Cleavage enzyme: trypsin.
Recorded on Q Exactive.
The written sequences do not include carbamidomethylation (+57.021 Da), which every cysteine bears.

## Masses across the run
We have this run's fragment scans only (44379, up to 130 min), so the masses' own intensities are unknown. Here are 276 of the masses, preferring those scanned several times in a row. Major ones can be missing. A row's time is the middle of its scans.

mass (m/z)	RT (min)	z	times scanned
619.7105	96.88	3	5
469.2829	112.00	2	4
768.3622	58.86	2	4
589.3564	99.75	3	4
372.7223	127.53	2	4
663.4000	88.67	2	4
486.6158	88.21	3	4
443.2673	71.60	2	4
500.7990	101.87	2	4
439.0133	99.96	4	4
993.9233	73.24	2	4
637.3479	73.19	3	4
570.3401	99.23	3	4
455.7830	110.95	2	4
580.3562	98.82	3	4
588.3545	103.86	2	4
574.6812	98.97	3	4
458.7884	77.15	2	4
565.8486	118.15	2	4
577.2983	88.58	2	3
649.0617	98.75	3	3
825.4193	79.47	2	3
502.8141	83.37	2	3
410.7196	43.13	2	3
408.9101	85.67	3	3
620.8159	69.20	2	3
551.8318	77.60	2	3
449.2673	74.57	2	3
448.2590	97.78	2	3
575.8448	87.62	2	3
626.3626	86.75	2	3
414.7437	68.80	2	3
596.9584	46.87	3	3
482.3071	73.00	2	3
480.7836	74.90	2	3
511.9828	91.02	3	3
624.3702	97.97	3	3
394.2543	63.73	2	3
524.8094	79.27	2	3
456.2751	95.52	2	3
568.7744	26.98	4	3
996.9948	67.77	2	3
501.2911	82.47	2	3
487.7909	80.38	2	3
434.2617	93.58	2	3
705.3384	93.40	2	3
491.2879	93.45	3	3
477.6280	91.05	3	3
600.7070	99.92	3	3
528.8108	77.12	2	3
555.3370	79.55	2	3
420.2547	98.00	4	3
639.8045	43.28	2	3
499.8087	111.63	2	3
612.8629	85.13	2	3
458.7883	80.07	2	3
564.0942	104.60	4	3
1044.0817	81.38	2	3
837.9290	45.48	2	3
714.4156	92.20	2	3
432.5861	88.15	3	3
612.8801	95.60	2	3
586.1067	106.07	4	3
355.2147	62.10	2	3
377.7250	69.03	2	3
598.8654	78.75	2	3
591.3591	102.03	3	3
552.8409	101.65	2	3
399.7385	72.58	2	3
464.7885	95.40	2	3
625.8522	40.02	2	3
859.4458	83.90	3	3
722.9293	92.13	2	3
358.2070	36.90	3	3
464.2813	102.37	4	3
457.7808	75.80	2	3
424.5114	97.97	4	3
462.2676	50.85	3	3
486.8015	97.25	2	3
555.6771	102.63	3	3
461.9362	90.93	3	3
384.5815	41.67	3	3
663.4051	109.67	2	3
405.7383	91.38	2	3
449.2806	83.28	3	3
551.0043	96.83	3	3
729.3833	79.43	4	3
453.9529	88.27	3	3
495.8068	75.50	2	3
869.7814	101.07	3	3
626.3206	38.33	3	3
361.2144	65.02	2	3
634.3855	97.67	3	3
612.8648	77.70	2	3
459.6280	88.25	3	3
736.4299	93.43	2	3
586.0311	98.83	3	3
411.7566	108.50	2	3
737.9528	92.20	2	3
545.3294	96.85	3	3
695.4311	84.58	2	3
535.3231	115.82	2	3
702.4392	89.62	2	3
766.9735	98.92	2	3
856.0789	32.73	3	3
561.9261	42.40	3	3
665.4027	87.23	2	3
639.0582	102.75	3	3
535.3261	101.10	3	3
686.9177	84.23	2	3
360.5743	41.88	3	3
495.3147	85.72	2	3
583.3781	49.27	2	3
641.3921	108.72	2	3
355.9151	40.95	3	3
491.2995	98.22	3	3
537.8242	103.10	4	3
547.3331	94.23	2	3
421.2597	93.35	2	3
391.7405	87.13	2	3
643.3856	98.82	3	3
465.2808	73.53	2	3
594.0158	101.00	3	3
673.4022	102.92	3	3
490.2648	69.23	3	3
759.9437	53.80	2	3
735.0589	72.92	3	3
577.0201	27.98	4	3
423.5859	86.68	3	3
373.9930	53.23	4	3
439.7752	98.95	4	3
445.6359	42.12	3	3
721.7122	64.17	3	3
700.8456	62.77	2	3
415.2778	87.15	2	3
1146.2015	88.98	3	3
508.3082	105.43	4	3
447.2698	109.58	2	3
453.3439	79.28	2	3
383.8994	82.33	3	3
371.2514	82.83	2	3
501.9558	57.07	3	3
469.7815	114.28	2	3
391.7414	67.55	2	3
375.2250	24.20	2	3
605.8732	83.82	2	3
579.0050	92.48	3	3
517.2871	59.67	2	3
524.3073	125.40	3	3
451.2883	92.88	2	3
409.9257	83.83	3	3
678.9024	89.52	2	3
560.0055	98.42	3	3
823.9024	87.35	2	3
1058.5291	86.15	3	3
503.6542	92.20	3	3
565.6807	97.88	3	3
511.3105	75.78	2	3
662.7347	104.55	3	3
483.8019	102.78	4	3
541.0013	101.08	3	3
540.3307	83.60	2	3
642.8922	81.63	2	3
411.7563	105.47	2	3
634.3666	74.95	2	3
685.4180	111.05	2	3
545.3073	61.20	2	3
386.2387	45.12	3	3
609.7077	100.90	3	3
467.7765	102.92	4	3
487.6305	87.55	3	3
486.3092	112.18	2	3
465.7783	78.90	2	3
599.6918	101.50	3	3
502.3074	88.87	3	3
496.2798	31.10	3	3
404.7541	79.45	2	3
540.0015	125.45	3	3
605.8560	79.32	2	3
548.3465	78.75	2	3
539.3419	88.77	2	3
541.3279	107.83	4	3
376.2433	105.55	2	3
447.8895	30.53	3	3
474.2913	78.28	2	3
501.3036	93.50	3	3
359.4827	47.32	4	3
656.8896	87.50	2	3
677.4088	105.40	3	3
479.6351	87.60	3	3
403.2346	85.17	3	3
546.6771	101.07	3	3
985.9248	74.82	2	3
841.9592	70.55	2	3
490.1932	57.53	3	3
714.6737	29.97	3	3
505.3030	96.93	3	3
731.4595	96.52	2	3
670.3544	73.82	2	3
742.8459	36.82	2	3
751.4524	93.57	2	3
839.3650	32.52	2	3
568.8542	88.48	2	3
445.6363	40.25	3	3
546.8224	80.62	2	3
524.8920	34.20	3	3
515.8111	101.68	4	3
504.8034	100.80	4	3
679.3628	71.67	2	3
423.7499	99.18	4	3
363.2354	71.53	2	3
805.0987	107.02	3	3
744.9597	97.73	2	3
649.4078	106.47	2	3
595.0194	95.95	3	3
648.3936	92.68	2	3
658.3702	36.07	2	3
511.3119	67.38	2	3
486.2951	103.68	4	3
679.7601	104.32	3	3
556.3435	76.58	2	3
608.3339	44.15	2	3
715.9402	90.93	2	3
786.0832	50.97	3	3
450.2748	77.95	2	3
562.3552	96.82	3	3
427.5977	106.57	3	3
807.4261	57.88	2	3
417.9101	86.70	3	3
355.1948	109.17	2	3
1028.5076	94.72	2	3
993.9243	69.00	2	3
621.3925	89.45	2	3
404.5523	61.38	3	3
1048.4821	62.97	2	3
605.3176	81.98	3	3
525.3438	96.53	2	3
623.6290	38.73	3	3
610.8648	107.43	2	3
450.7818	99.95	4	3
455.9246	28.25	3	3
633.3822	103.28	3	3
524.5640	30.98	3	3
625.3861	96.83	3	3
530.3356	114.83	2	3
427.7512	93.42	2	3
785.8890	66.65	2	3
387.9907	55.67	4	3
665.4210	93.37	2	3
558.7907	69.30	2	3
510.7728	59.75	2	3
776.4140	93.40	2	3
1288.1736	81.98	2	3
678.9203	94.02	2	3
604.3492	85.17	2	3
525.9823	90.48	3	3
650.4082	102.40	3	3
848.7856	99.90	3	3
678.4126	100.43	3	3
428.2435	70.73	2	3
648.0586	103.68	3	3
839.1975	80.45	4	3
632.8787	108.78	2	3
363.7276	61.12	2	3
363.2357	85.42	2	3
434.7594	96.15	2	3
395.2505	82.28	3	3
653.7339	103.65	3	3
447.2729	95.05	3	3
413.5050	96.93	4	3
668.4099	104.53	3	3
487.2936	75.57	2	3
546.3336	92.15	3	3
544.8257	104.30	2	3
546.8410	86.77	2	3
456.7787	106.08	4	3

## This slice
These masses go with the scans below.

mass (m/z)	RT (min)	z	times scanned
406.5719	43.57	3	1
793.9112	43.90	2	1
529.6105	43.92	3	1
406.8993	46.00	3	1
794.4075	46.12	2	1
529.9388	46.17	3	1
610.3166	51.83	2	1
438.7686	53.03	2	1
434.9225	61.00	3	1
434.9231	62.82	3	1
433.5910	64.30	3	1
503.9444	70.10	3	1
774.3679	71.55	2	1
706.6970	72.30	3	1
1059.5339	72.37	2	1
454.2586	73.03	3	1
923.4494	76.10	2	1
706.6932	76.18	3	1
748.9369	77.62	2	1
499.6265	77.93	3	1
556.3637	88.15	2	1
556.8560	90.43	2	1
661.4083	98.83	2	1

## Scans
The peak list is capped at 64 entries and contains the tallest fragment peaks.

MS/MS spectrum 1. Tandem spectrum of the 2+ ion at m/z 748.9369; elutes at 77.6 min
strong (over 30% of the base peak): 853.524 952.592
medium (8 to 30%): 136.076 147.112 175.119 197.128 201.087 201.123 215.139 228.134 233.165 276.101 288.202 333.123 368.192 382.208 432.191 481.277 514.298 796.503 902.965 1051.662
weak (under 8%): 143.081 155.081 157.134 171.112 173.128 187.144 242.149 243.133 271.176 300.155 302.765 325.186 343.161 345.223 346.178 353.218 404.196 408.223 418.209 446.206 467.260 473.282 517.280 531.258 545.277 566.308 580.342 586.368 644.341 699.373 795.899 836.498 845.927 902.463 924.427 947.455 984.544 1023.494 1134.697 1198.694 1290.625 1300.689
Peak labels: {"175.119": "y1 +R", "288.202": "y2 +L", "345.223": "y3 +G", "473.282": "y4 +Q", "586.368": "y5 +L", "796.503": "y7 +PL", "853.524": "y8 +G", "952.592": "y9 +V", "1051.662": "y10 +V", "1198.694": "y11 +M(ox)", "171.112": "b2 +IG", "228.134": "b3 +G", "446.206": "b5 +AM(ox)", "545.277": "b6 +V", "644.341": "b7 +V", "271.176": "y2-17", "836.498": "y8-17", "1134.697": "y11-64", "382.208": "b5-64", "481.277": "b6-64", "580.342": "b7-64", "418.209": "a5", "517.280": "a6", "155.081": "internal-GP", "242.149": "internal-LQ", "276.101": "internal-GAM(ox)", "333.123": "internal-GGAM(ox)", "346.178": "internal-M(ox)VV", "353.218": "internal-VVGP"}
Possible peptides:
  IGGAM(ox)VVGPLLQGLR | 0.99

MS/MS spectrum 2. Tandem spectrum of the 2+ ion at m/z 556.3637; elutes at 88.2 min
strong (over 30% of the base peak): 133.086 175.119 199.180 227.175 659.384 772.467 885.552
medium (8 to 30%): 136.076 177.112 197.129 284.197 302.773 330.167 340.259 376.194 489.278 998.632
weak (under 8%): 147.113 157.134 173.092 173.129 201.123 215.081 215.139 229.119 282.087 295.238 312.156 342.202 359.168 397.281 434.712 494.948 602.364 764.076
Peak labels: {"175.119": "y1 +R", "376.194": "y3 +SN", "489.278": "y4 +L", "602.364": "y5 +L", "659.384": "y6 +G", "772.467": "y7 +L", "885.552": "y8 +I", "998.632": "y9 +L", "227.175": "b2 +IL", "340.259": "b3 +I", "359.168": "y3-17", "199.180": "a2", "173.129": "internal-LS-28", "201.123": "internal-LS", "284.197": "internal-ILG", "397.281": "internal-LILG"}
Possible peptides:
  ILILGLLSNR | 0.99

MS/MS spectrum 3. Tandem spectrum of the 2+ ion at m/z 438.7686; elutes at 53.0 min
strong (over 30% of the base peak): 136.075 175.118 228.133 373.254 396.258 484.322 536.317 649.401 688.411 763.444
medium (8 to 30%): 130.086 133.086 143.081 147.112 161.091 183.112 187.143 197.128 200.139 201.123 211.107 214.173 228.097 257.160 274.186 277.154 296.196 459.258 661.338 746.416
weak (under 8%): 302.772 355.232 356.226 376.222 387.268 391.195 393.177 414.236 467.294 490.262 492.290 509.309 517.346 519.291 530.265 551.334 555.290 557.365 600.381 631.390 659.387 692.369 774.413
Peak labels: {"175.118": "y1 +R", "274.186": "y2 +V", "373.254": "y3 +V", "536.317": "y4 +Y", "649.401": "y5 +I", "763.444": "y6 +N", "228.133": "b2 +IN", "257.160": "y2-17", "356.226": "y3-17", "519.291": "y4-17", "746.416": "y6-17", "211.107": "b2-17", "200.139": "a2", "277.154": "internal-IY", "376.222": "internal-IYV", "391.195": "internal-NIY", "490.262": "internal-NIYV", "136.075": "imm Y"}
Possible peptides:
  INIYVVR | 0.98

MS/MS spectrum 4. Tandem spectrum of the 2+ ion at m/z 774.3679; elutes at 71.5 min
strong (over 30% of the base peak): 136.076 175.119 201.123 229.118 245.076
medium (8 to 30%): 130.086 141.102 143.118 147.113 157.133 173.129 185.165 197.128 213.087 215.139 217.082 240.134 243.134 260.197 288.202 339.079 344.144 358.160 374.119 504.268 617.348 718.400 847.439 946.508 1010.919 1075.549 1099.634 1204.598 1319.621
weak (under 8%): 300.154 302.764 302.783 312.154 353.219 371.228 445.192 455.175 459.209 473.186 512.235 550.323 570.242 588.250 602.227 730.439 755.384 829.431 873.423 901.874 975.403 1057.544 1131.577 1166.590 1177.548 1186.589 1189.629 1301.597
Peak labels: {"147.113": "y1 +K", "260.197": "y2 +L", "504.268": "y4 +DE", "617.348": "y5 +L", "718.400": "y6 +T", "847.439": "y7 +E", "946.508": "y8 +V", "1075.549": "y9 +E", "1204.598": "y10 +E", "1319.621": "y11 +D", "229.118": "b2 +DI", "344.144": "b3 +D", "473.186": "b4 +E", "602.227": "b5 +E", "130.086": "y1-17", "371.228": "y3-18", "829.431": "y7-18", "1057.544": "y9-18", "1186.589": "y10-18", "1301.597": "y11-18", "455.175": "b4-18", "201.123": "a2", "445.192": "a4", "197.128": "internal-TL-18", "215.139": "internal-TL", "217.082": "internal-DE-28", "243.134": "internal-EL", "245.076": "internal-DE", "358.160": "internal-IDE", "374.119": "internal-DEE", "459.209": "internal-EVET"}
Possible peptides:
  DIDEEVETLDELK | 0.99

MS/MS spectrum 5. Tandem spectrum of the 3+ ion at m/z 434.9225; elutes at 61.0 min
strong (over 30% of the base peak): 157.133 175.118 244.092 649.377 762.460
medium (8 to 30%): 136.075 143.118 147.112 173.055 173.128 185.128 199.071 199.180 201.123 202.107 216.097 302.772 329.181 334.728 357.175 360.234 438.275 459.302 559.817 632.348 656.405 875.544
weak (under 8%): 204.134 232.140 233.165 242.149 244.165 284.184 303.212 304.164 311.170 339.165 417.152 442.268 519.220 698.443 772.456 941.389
Peak labels: {"175.118": "y1 +R", "303.212": "y2 +K", "360.234": "y3 +G", "459.302": "y4 +V", "649.377": "y5 +W(kyn)", "762.460": "y6 +L", "875.544": "y7 +I", "438.275": "y7^2", "559.817": "y10^2 +DGA", "185.128": "b2 +AL", "357.175": "b4 +DG", "632.348": "y5-17", "339.165": "b4-18", "157.133": "a2", "329.181": "a4", "173.055": "internal-DG", "242.149": "internal-GAI", "244.092": "internal-DGA", "304.164": "internal-LW(kyn)"}
Possible peptides:
  ALDGAILW(kyn)VGKR | 0.90

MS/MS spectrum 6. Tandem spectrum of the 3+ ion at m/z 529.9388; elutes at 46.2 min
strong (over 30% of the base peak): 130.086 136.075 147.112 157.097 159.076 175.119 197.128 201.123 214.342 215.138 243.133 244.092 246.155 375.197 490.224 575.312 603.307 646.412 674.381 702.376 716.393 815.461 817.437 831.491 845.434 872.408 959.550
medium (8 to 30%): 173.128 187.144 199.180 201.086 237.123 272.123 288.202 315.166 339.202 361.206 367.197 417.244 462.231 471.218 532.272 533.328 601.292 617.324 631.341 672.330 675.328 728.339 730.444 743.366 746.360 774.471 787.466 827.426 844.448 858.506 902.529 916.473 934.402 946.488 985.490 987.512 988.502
Peak labels: {"175.119": "y1 +R", "246.155": "y2 +A", "375.197": "y3 +Q(deam)", "490.224": "y4 +D", "603.307": "y5 +I", "716.393": "y6 +L", "845.434": "y7 +E", "916.473": "y8 +A", "987.512": "y9 +A", "159.076": "b2 +AS", "237.123": "b5^2 +ADK", "601.292": "b6 +Q", "672.330": "b7 +A", "743.366": "b8 +A", "872.408": "b9 +E", "985.490": "b10 +L", "827.426": "y7-18", "272.123": "internal-AAE", "315.166": "internal-ADK"}
Possible peptides:
  ASADKQAAELIDQ(deam)AR | 0.99

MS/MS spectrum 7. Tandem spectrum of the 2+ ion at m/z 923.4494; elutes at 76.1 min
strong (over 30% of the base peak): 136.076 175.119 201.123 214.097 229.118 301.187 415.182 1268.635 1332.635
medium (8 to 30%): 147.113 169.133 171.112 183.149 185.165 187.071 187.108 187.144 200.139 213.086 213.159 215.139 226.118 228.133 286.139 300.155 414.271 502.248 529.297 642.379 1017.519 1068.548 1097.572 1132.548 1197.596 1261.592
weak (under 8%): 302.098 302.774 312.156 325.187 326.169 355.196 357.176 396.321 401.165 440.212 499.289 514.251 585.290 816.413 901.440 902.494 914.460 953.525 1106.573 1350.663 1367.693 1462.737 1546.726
Peak labels: {"147.113": "y1 +K", "301.187": "y3 +GP", "414.271": "y4 +I", "529.297": "y5 +D", "642.379": "y6 +L", "229.118": "b2 +DI", "300.155": "b3 +A", "415.182": "b4 +D", "514.251": "b5 +V", "585.290": "b6 +A", "201.123": "a2", "286.139": "internal-ADV", "357.176": "internal-ADVA"}
Possible peptides:
  DIADVAEDEMILDIGPK selected as M+2 | 0.90

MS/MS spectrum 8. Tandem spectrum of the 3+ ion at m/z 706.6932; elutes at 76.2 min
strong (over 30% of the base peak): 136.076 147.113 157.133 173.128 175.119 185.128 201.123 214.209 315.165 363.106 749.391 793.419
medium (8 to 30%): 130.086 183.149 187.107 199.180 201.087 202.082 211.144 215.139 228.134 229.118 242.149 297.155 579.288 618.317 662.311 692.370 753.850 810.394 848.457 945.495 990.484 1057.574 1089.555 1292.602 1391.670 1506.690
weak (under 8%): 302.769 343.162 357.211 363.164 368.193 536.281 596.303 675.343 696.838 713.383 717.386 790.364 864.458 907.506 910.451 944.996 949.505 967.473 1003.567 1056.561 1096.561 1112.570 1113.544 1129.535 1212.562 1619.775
Peak labels: {"175.119": "y1 +R", "618.317": "y5", "675.343": "y6 +G", "790.364": "y7 +D", "990.484": "y9 +TV", "1089.555": "y10 +V", "228.134": "b2 +NL", "343.162": "b3 +D", "536.281": "y10-18^2", "315.165": "a3"}
Possible peptides:
  NLDTSLLDGVVTVDGEDAKR selected as M+1 | 0.70
  N(deam)LDTSLLDGVVTVDGEDAKR | 0.20
The extra dalton could be deamidation or an isotope peak.

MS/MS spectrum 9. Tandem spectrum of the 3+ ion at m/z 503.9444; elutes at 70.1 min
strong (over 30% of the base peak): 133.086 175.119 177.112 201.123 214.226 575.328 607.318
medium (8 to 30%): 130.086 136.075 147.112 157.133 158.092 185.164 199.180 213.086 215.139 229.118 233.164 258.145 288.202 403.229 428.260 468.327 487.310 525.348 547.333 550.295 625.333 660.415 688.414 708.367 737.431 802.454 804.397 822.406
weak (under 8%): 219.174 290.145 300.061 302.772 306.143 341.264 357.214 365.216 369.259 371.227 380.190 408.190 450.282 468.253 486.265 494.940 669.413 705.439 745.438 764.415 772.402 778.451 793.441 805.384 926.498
Peak labels: {"175.119": "y1 +R", "290.145": "y2 +D", "403.229": "y3 +L", "550.295": "y4 +F", "607.318": "y5 +G", "708.367": "y6 +T", "822.406": "y7 +N", "468.253": "y8^2 +I", "428.260": "b4", "575.328": "b5 +F", "688.414": "b6 +I", "802.454": "b7 +N", "158.092": "y1-17", "804.397": "y7-18", "805.384": "y7-17", "625.333": "y11-17^2", "547.333": "a5", "660.415": "a6", "306.143": "internal-TGF"}
Possible peptides:
  SRIAFINTGFLDR | 0.99

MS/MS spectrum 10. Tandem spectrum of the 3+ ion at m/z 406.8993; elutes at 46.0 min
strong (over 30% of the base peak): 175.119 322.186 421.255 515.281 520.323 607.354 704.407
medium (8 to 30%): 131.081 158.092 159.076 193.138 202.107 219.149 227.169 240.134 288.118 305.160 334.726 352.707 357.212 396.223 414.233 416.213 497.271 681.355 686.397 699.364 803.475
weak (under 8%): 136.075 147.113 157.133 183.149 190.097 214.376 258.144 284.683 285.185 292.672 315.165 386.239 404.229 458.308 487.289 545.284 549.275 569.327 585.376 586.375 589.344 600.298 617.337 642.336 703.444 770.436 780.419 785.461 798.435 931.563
Peak labels: {"175.119": "y1 +R", "322.186": "y2 +F", "421.255": "y3 +V", "520.323": "y4 +V", "607.354": "y5 +S", "704.407": "y6 +P", "352.707": "y6^2", "803.475": "y7 +V", "931.563": "y8 +K", "159.076": "b2 +TG", "288.118": "b3 +Q(deam)", "416.213": "b4 +K", "515.281": "b5 +V", "258.144": "b5^2", "699.364": "b7 +PS", "798.435": "b8 +V", "158.092": "y1-17", "305.160": "y2-17", "404.229": "y3-17", "589.344": "y5-18", "686.397": "y6-18", "785.461": "y7-18", "497.271": "b5-18", "681.355": "b7-18", "780.419": "b8-18", "131.081": "a2", "487.289": "a5", "770.436": "a8", "315.165": "internal-GQ(deam)K", "357.212": "internal-Q(deam)KV", "414.233": "internal-GQ(deam)KV"}
Possible peptides:
  TGQ(deam)KVPSVVFR | 0.98

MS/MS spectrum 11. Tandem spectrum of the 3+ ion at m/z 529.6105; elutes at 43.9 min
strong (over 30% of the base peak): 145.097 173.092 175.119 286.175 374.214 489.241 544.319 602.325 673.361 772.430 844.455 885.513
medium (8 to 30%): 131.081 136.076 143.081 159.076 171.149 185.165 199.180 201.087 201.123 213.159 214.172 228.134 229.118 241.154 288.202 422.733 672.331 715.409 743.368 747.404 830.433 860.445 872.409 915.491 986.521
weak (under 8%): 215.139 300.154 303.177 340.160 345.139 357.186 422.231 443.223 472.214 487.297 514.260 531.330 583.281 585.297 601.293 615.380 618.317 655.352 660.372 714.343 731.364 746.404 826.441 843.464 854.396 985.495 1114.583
Relative to scan 6, the neutral mass is about 0.98 Da lighter. The peaks in common include scan 6's b2, b6, b7, b8, b9, b10 and y1. Moved by the same mass: that scan's y3 to 374.214, y4 to 489.241, y5 to 602.325, y6 to 715.409, y7 to 844.455.
Peak labels: {"175.119": "y1 +R", "374.214": "y3 +QA", "489.241": "y4 +D", "602.325": "y5 +I", "715.409": "y6 +L", "844.455": "y7 +E", "422.733": "y7^2", "915.491": "y8 +A", "986.521": "y9 +A", "1114.583": "y10 +Q", "159.076": "b2 +AS", "345.139": "b4 +AD", "601.293": "b6 +KQ", "672.331": "b7 +A", "743.368": "b8 +A", "872.409": "b9 +E", "985.495": "b10 +L", "357.186": "y3-17", "472.214": "y4-17", "585.297": "y5-17", "826.441": "y7-18", "583.281": "b6-18", "854.396": "b9-18", "131.081": "a2", "143.081": "internal-AA", "173.092": "internal-AE-28", "201.087": "internal-AE", "201.123": "internal-ID-28", "229.118": "internal-ID", "443.223": "internal-ADKQ"}
Possible peptides:
  ASADKQAAELIDQAR | 0.99

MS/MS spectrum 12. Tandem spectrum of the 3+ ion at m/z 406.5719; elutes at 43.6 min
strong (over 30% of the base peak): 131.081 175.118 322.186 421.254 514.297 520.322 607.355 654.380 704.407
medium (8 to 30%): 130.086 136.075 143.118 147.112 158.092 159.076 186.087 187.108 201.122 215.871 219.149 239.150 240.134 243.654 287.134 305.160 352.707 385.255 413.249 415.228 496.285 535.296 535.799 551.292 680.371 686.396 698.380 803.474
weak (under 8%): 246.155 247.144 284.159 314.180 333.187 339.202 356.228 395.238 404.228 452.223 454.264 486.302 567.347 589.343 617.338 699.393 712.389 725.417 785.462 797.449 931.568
Relative to scan 10, this peptide measures about 0.98 Da lighter. Recurring here: scan 10's y2, y3, y4, y5, y6, y6^2, y7 and y8. Moved by the same mass: scan 10's b3 to 287.134, b4 to 415.228, b5 to 514.297, b7 to 698.380, b8 to 797.449.
Peak labels: {"175.118": "y1 +R", "322.186": "y2 +F", "421.254": "y3 +V", "520.322": "y4 +V", "607.355": "y5 +S", "704.407": "y6 +P", "352.707": "y6^2", "803.474": "y7 +V", "931.568": "y8 +K", "159.076": "b2 +TG", "287.134": "b3 +Q", "415.228": "b4 +K", "514.297": "b5 +V", "698.380": "b7 +PS", "797.449": "b8 +V", "158.092": "y1-17", "305.160": "y2-17", "404.228": "y3-17", "589.343": "y5-18", "686.396": "y6-18", "785.462": "y7-18", "496.285": "b5-18", "680.371": "b7-18", "131.081": "a2", "486.302": "a5", "186.087": "internal-GQ", "187.108": "internal-SV", "219.149": "internal-VF-28", "247.144": "internal-VF", "284.159": "internal-VPS", "314.180": "internal-GQK", "356.228": "internal-QKV", "413.249": "internal-GQKV"}
Possible peptides:
  TGQKVPSVVFR | 0.99

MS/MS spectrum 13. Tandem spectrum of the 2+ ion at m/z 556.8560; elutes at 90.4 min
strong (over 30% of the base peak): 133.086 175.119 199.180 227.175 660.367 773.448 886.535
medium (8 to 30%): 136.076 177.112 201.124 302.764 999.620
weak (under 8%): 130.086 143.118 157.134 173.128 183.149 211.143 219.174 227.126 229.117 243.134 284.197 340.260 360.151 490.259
Against scan 2, this peptide measures about 0.98 Da heavier. The peaks in common include that scan's b2, b3 and y1. Shifted by that mass: scan 2's y4 to 490.259, y6 to 660.367, y7 to 773.448, y8 to 886.535, y9 to 999.620.
Peak labels: {"175.119": "y1 +R", "490.259": "y4 +LSN(deam)", "660.367": "y6 +GL", "773.448": "y7 +L", "886.535": "y8 +I", "999.620": "y9 +L", "227.175": "b2 +IL", "340.260": "b3 +I", "360.151": "y3-17", "199.180": "a2", "173.128": "internal-LS-28", "201.124": "internal-LS", "284.197": "internal-ILG"}
Possible peptides:
  ILILGLLSN(deam)R | 0.95

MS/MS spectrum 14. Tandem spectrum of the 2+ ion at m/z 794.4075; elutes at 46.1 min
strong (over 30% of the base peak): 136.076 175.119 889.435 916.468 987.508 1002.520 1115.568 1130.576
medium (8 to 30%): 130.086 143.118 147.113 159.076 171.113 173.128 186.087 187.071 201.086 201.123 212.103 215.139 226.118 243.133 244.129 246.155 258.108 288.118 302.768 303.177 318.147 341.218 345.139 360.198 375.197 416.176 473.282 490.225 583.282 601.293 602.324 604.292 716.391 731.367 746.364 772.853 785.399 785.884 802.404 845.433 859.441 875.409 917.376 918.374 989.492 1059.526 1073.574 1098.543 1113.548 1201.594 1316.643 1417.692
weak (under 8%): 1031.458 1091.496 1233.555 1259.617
Same neutral mass as scan 6, in a different charge state and at about the same time. The peaks in common include that scan's y1, y2, y3, y4, y6, y7, y8 and y9.
Peak labels: {"175.119": "y1 +R", "246.155": "y2 +A", "375.197": "y3 +Q(deam)", "490.225": "y4 +D", "716.391": "y6 +LI", "845.433": "y7 +E", "916.468": "y8 +A", "987.508": "y9 +A", "1115.568": "y10 +Q", "159.076": "b2 +AS", "345.139": "b4 +AD", "601.293": "b6 +KQ", "1098.543": "y10-17", "212.103": "b3-18", "583.282": "b6-18", "785.399": "precursor-18^2", "785.884": "precursor-17^2"}
Possible peptides:
  ASADKQAAELIDQ(deam)AR | 0.99

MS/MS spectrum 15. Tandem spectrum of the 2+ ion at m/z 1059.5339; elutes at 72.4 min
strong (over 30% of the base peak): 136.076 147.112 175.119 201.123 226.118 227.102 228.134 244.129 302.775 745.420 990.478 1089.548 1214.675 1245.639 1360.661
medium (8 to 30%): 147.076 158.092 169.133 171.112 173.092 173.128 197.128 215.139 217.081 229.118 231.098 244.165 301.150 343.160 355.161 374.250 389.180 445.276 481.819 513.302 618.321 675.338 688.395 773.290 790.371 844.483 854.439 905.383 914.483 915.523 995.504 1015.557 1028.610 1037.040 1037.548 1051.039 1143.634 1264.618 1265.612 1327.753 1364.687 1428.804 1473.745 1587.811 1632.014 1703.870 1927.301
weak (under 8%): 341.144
Peak labels: {"175.119": "y1 +R", "374.250": "y3 +AK", "618.321": "y5 +ED", "675.338": "y6 +G", "790.371": "y7 +D", "990.478": "y9 +TV", "1089.548": "y10 +V", "1245.639": "y12 +GV", "1360.661": "y13 +D", "1473.745": "y14 +L", "228.134": "b2 +NL", "343.160": "b3 +D", "158.092": "y1-17"}
Possible peptides:
  NLDTSLLDGVVTVDGEDAKR selected as M+1 | 0.75
  N(deam)LDTSLLDGVVTVDGEDAKR | 0.15
The extra dalton could be deamidation or an isotope peak.

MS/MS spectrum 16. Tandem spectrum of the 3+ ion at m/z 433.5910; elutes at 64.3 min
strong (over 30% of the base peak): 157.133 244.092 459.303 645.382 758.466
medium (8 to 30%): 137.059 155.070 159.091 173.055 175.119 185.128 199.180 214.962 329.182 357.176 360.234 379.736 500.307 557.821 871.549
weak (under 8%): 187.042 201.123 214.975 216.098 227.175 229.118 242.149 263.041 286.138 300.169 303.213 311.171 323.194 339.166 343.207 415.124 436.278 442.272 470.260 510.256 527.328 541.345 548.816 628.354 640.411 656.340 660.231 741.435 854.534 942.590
Against scan 5, this peptide measures about 3.99 Da lighter. The peaks in common include scan 5's b2, b4, y1, y2, y3 and y4. Moved by the same mass, divided by the ion's charge: that scan's y5 to 645.382, y6 to 758.466, y7 to 871.549, y7^2 to 436.278, y10^2 to 557.821.
Peak labels: {"175.119": "y1 +R", "303.213": "y2 +K", "360.234": "y3 +G", "459.303": "y4 +V", "645.382": "y5 +W", "323.194": "y5^2", "758.466": "y6 +L", "379.736": "y6^2", "871.549": "y7 +I", "436.278": "y7^2", "942.590": "y8 +A", "500.307": "y9^2 +G", "557.821": "y10^2 +D", "185.128": "b2 +AL", "357.176": "b4 +DG", "343.207": "y3-17", "442.272": "y4-17", "628.354": "y5-17", "741.435": "y6-17", "548.816": "y10-18^2", "339.166": "b4-18", "157.133": "a2", "329.182": "a4", "173.055": "internal-DG", "199.180": "internal-IL-28", "201.123": "internal-LD-28", "227.175": "internal-IL", "229.118": "internal-LD", "242.149": "internal-GAI", "244.092": "internal-DGA", "286.138": "internal-LDG", "300.169": "internal-LW", "159.091": "imm W"}
Possible peptides:
  ALDGAILWVGKR | 0.99

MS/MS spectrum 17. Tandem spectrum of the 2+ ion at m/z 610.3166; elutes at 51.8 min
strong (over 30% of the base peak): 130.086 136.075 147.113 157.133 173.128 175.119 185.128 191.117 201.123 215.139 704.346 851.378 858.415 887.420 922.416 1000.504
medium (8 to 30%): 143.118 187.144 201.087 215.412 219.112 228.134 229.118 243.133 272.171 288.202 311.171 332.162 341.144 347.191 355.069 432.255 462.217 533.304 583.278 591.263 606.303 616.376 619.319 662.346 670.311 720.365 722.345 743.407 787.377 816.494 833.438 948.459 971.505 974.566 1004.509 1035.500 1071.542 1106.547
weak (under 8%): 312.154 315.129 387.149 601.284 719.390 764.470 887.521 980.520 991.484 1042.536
Peak labels: {"147.113": "y1 +K", "347.191": "y3 +AE", "462.217": "y4 +D", "591.263": "y5 +E", "704.346": "y6 +I", "851.378": "y7 +M(ox)", "922.416": "y8 +A", "1035.500": "y9 +L", "1106.547": "y10 +A", "185.128": "b2 +IA", "130.086": "y1-17", "787.377": "y7-64", "858.415": "y8-64", "971.505": "y9-64", "1042.536": "y10-64", "157.133": "a2", "332.162": "internal-LAM(ox)"}
Possible peptides:
  IALAM(ox)IEDAEK | 0.99

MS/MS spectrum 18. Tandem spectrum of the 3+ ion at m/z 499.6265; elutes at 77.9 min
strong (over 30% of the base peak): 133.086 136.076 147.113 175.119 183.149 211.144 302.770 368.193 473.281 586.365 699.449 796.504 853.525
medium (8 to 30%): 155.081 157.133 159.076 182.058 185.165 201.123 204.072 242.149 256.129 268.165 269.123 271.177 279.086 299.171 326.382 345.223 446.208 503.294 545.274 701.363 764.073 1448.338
The same neutral mass as scan 1, at another charge and at about the same time. The peaks in common include scan 1's b5, b6, y1, y3, y4, y5, y7 and y8.
Peak labels: {"175.119": "y1 +R", "345.223": "y3 +GL", "473.281": "y4 +Q", "586.365": "y5 +L", "699.449": "y6 +L", "796.504": "y7 +P", "853.525": "y8 +G", "299.171": "b4", "446.208": "b5 +M(ox)", "545.274": "b6 +V", "701.363": "b8 +VG", "271.177": "y2-17", "155.081": "internal-GP", "183.149": "internal-PL-28", "211.144": "internal-PL", "242.149": "internal-LQ", "268.165": "internal-GPL"}
Possible peptides:
  IGGAM(ox)VVGPLLQGLR | 0.99

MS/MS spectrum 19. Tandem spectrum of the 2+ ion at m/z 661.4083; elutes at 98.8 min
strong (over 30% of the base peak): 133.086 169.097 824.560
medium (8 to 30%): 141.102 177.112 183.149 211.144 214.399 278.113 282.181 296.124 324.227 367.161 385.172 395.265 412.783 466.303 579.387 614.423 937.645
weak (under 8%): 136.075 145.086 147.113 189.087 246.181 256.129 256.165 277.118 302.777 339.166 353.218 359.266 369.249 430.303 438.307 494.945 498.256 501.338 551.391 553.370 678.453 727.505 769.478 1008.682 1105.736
Peak labels: {"147.113": "y1 +K", "246.181": "y2 +V", "359.266": "y3 +L", "430.303": "y4 +A", "501.338": "y5 +A", "614.423": "y6 +I", "727.505": "y7 +I", "824.560": "y8 +P", "412.783": "y8^2", "937.645": "y9 +L", "1008.682": "y10 +A", "1105.736": "y11 +P", "553.370": "y11^2", "385.172": "b4", "498.256": "b5 +L", "296.124": "b3-18", "367.161": "b4-18", "189.087": "a2", "141.102": "internal-PA-28", "169.097": "internal-PA", "183.149": "internal-LP-28", "211.144": "internal-LP", "256.129": "internal-SPA", "256.165": "internal-IAA", "282.181": "internal-PAL", "324.227": "internal-LPI", "369.249": "internal-IIAA", "395.265": "internal-ALPI", "466.303": "internal-PIIAA", "579.387": "internal-PIIAAL"}
Possible peptides:
  ESPALPIIAALVK | 0.99

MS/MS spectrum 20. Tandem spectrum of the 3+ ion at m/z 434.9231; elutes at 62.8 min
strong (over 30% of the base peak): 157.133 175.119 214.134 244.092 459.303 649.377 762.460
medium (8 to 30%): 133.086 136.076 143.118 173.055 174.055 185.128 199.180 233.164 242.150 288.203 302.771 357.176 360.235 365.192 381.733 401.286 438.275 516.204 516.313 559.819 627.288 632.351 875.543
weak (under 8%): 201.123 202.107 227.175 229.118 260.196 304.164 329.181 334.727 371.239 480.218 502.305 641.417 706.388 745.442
Same precursor as scan 5, but 2 min later. Shared peaks include that scan's y1, y3, y4, y5, y6, y7, y7^2 and y10^2.
Peak labels: {"175.119": "y1 +R", "360.235": "y3 +GK", "459.303": "y4 +V", "649.377": "y5 +W(kyn)", "762.460": "y6 +L", "381.733": "y6^2", "875.543": "y7 +I", "438.275": "y7^2", "502.305": "y9^2 +GA", "559.819": "y10^2 +D", "185.128": "b2 +AL", "357.176": "b4 +DG", "632.351": "y5-17", "157.133": "a2", "329.181": "a4", "173.055": "internal-DG", "199.180": "internal-IL-28", "201.123": "internal-LD-28", "227.175": "internal-IL", "229.118": "internal-LD", "242.150": "internal-GAI", "244.092": "internal-DGA", "304.164": "internal-LW(kyn)", "516.313": "internal-ILW(kyn)V"}
Possible peptides:
  ALDGAILW(kyn)VGKR | 0.90

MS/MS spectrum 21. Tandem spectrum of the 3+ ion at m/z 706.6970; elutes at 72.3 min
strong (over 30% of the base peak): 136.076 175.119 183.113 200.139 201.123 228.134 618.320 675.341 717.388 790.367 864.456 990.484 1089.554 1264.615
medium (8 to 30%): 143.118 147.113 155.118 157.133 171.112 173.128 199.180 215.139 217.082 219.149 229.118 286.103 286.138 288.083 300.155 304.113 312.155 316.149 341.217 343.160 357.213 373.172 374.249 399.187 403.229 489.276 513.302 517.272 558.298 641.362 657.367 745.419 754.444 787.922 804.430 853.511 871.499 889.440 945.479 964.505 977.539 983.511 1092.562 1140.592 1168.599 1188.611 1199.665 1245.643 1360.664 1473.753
Peak labels: {"175.119": "y1 +R", "374.249": "y3 +AK", "489.276": "y4 +D", "618.320": "y5 +E", "675.341": "y6 +G", "790.367": "y7 +D", "889.440": "y8 +V", "990.484": "y9 +T", "1089.554": "y10 +V", "1188.611": "y11 +V", "1245.643": "y12 +G", "1360.664": "y13 +D", "1473.753": "y14 +L", "945.479": "y18^2", "228.134": "b2 +NL", "343.160": "b3 +D", "200.139": "a2", "173.128": "internal-SL-28", "183.113": "internal-SL-18", "201.123": "internal-SL", "217.082": "internal-DT", "229.118": "internal-LD", "286.103": "internal-DTS-18", "286.138": "internal-LDG", "304.113": "internal-DTS", "316.149": "internal-TVD", "357.213": "internal-GVVT", "373.172": "internal-TVDG"}
Possible peptides:
  NLDTSLLDGVVTVDGEDAKR selected as M+1 | 0.99

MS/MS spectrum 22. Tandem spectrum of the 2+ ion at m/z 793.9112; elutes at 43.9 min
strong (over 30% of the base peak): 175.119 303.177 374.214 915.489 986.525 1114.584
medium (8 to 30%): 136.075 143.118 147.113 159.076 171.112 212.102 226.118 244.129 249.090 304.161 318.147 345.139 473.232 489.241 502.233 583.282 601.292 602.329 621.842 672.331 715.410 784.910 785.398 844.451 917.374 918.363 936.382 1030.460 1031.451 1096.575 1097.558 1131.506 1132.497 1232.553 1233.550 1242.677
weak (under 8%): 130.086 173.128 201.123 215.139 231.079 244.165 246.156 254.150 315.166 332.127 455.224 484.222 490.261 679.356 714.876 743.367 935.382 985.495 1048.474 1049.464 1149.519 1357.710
The same neutral mass as scan 11, in a different charge state and at about the same time. The peaks in common include scan 11's y3, y4, y5, y6, y7, y8, y9 and y10.
Peak labels: {"175.119": "y1 +R", "246.156": "y2 +A", "374.214": "y3 +Q", "489.241": "y4 +D", "602.329": "y5 +I", "715.410": "y6 +L", "844.451": "y7 +E", "915.489": "y8 +A", "986.525": "y9 +A", "1114.584": "y10 +Q", "1242.677": "y11 +K", "621.842": "y11^2", "1357.710": "y12 +D", "679.356": "y12^2", "714.876": "y13^2 +A", "159.076": "b2 +AS", "345.139": "b4 +AD", "473.232": "b5 +K", "601.292": "b6 +Q", "672.331": "b7 +A", "743.367": "b8 +A", "985.495": "b10 +EL", "1096.575": "y10-18", "1097.558": "y10-17", "212.102": "b3-18", "455.224": "b5-18", "583.282": "b6-18", "784.910": "precursor-18^2", "785.398": "precursor-17^2", "244.129": "internal-DK", "315.166": "internal-ADK"}
Possible peptides:
  ASADKQAAELIDQAR | 0.99

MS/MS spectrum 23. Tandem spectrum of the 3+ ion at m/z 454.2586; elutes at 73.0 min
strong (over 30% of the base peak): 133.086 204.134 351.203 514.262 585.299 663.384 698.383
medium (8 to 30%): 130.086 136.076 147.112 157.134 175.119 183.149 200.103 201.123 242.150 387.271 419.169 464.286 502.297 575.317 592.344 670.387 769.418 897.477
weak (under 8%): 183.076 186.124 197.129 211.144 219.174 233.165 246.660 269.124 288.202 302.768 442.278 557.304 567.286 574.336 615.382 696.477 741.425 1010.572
Peak labels: {"147.112": "y1 +K", "204.134": "y2 +G", "351.203": "y3 +F", "464.286": "y4 +I", "592.344": "y5 +Q", "663.384": "y6 +A", "514.262": "b4", "585.299": "b5 +A", "698.383": "b6 +L", "769.418": "b7 +A", "897.477": "b8 +Q", "130.086": "y1-17", "186.124": "y2-18", "575.317": "y5-17", "269.124": "b2-17", "567.286": "b5-18", "557.304": "a5", "670.387": "a6", "741.425": "a7", "200.103": "internal-AQ", "242.150": "internal-QI"}
Possible peptides:
  ERIDALAQIFGK | 0.99

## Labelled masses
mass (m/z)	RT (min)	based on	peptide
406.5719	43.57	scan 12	TGQKVPSVVFR
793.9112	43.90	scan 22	ASADKQAAELIDQAR
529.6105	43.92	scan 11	ASADKQAAELIDQAR
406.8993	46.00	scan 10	TGQ(deam)KVPSVVFR
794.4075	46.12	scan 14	ASADKQAAELIDQ(deam)AR
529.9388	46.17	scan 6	ASADKQAAELIDQ(deam)AR
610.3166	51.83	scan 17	IALAM(ox)IEDAEK
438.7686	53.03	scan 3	INIYVVR
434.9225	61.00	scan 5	ALDGAILW(kyn)VGKR
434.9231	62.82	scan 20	ALDGAILW(kyn)VGKR
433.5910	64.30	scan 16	ALDGAILWVGKR
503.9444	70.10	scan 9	SRIAFINTGFLDR
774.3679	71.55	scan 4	DIDEEVETLDELK
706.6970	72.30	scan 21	NLDTSLLDGVVTVDGEDAKR selected as M+1
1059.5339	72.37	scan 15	NLDTSLLDGVVTVDGEDAKR selected as M+1 (uncertain)
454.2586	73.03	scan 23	ERIDALAQIFGK
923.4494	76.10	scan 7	DIADVAEDEMILDIGPK selected as M+2
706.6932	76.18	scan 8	NLDTSLLDGVVTVDGEDAKR selected as M+1 (uncertain)
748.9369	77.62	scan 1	IGGAM(ox)VVGPLLQGLR
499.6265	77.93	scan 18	IGGAM(ox)VVGPLLQGLR
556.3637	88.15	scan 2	ILILGLLSNR
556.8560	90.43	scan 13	ILILGLLSN(deam)R
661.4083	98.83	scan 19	ESPALPIIAALVK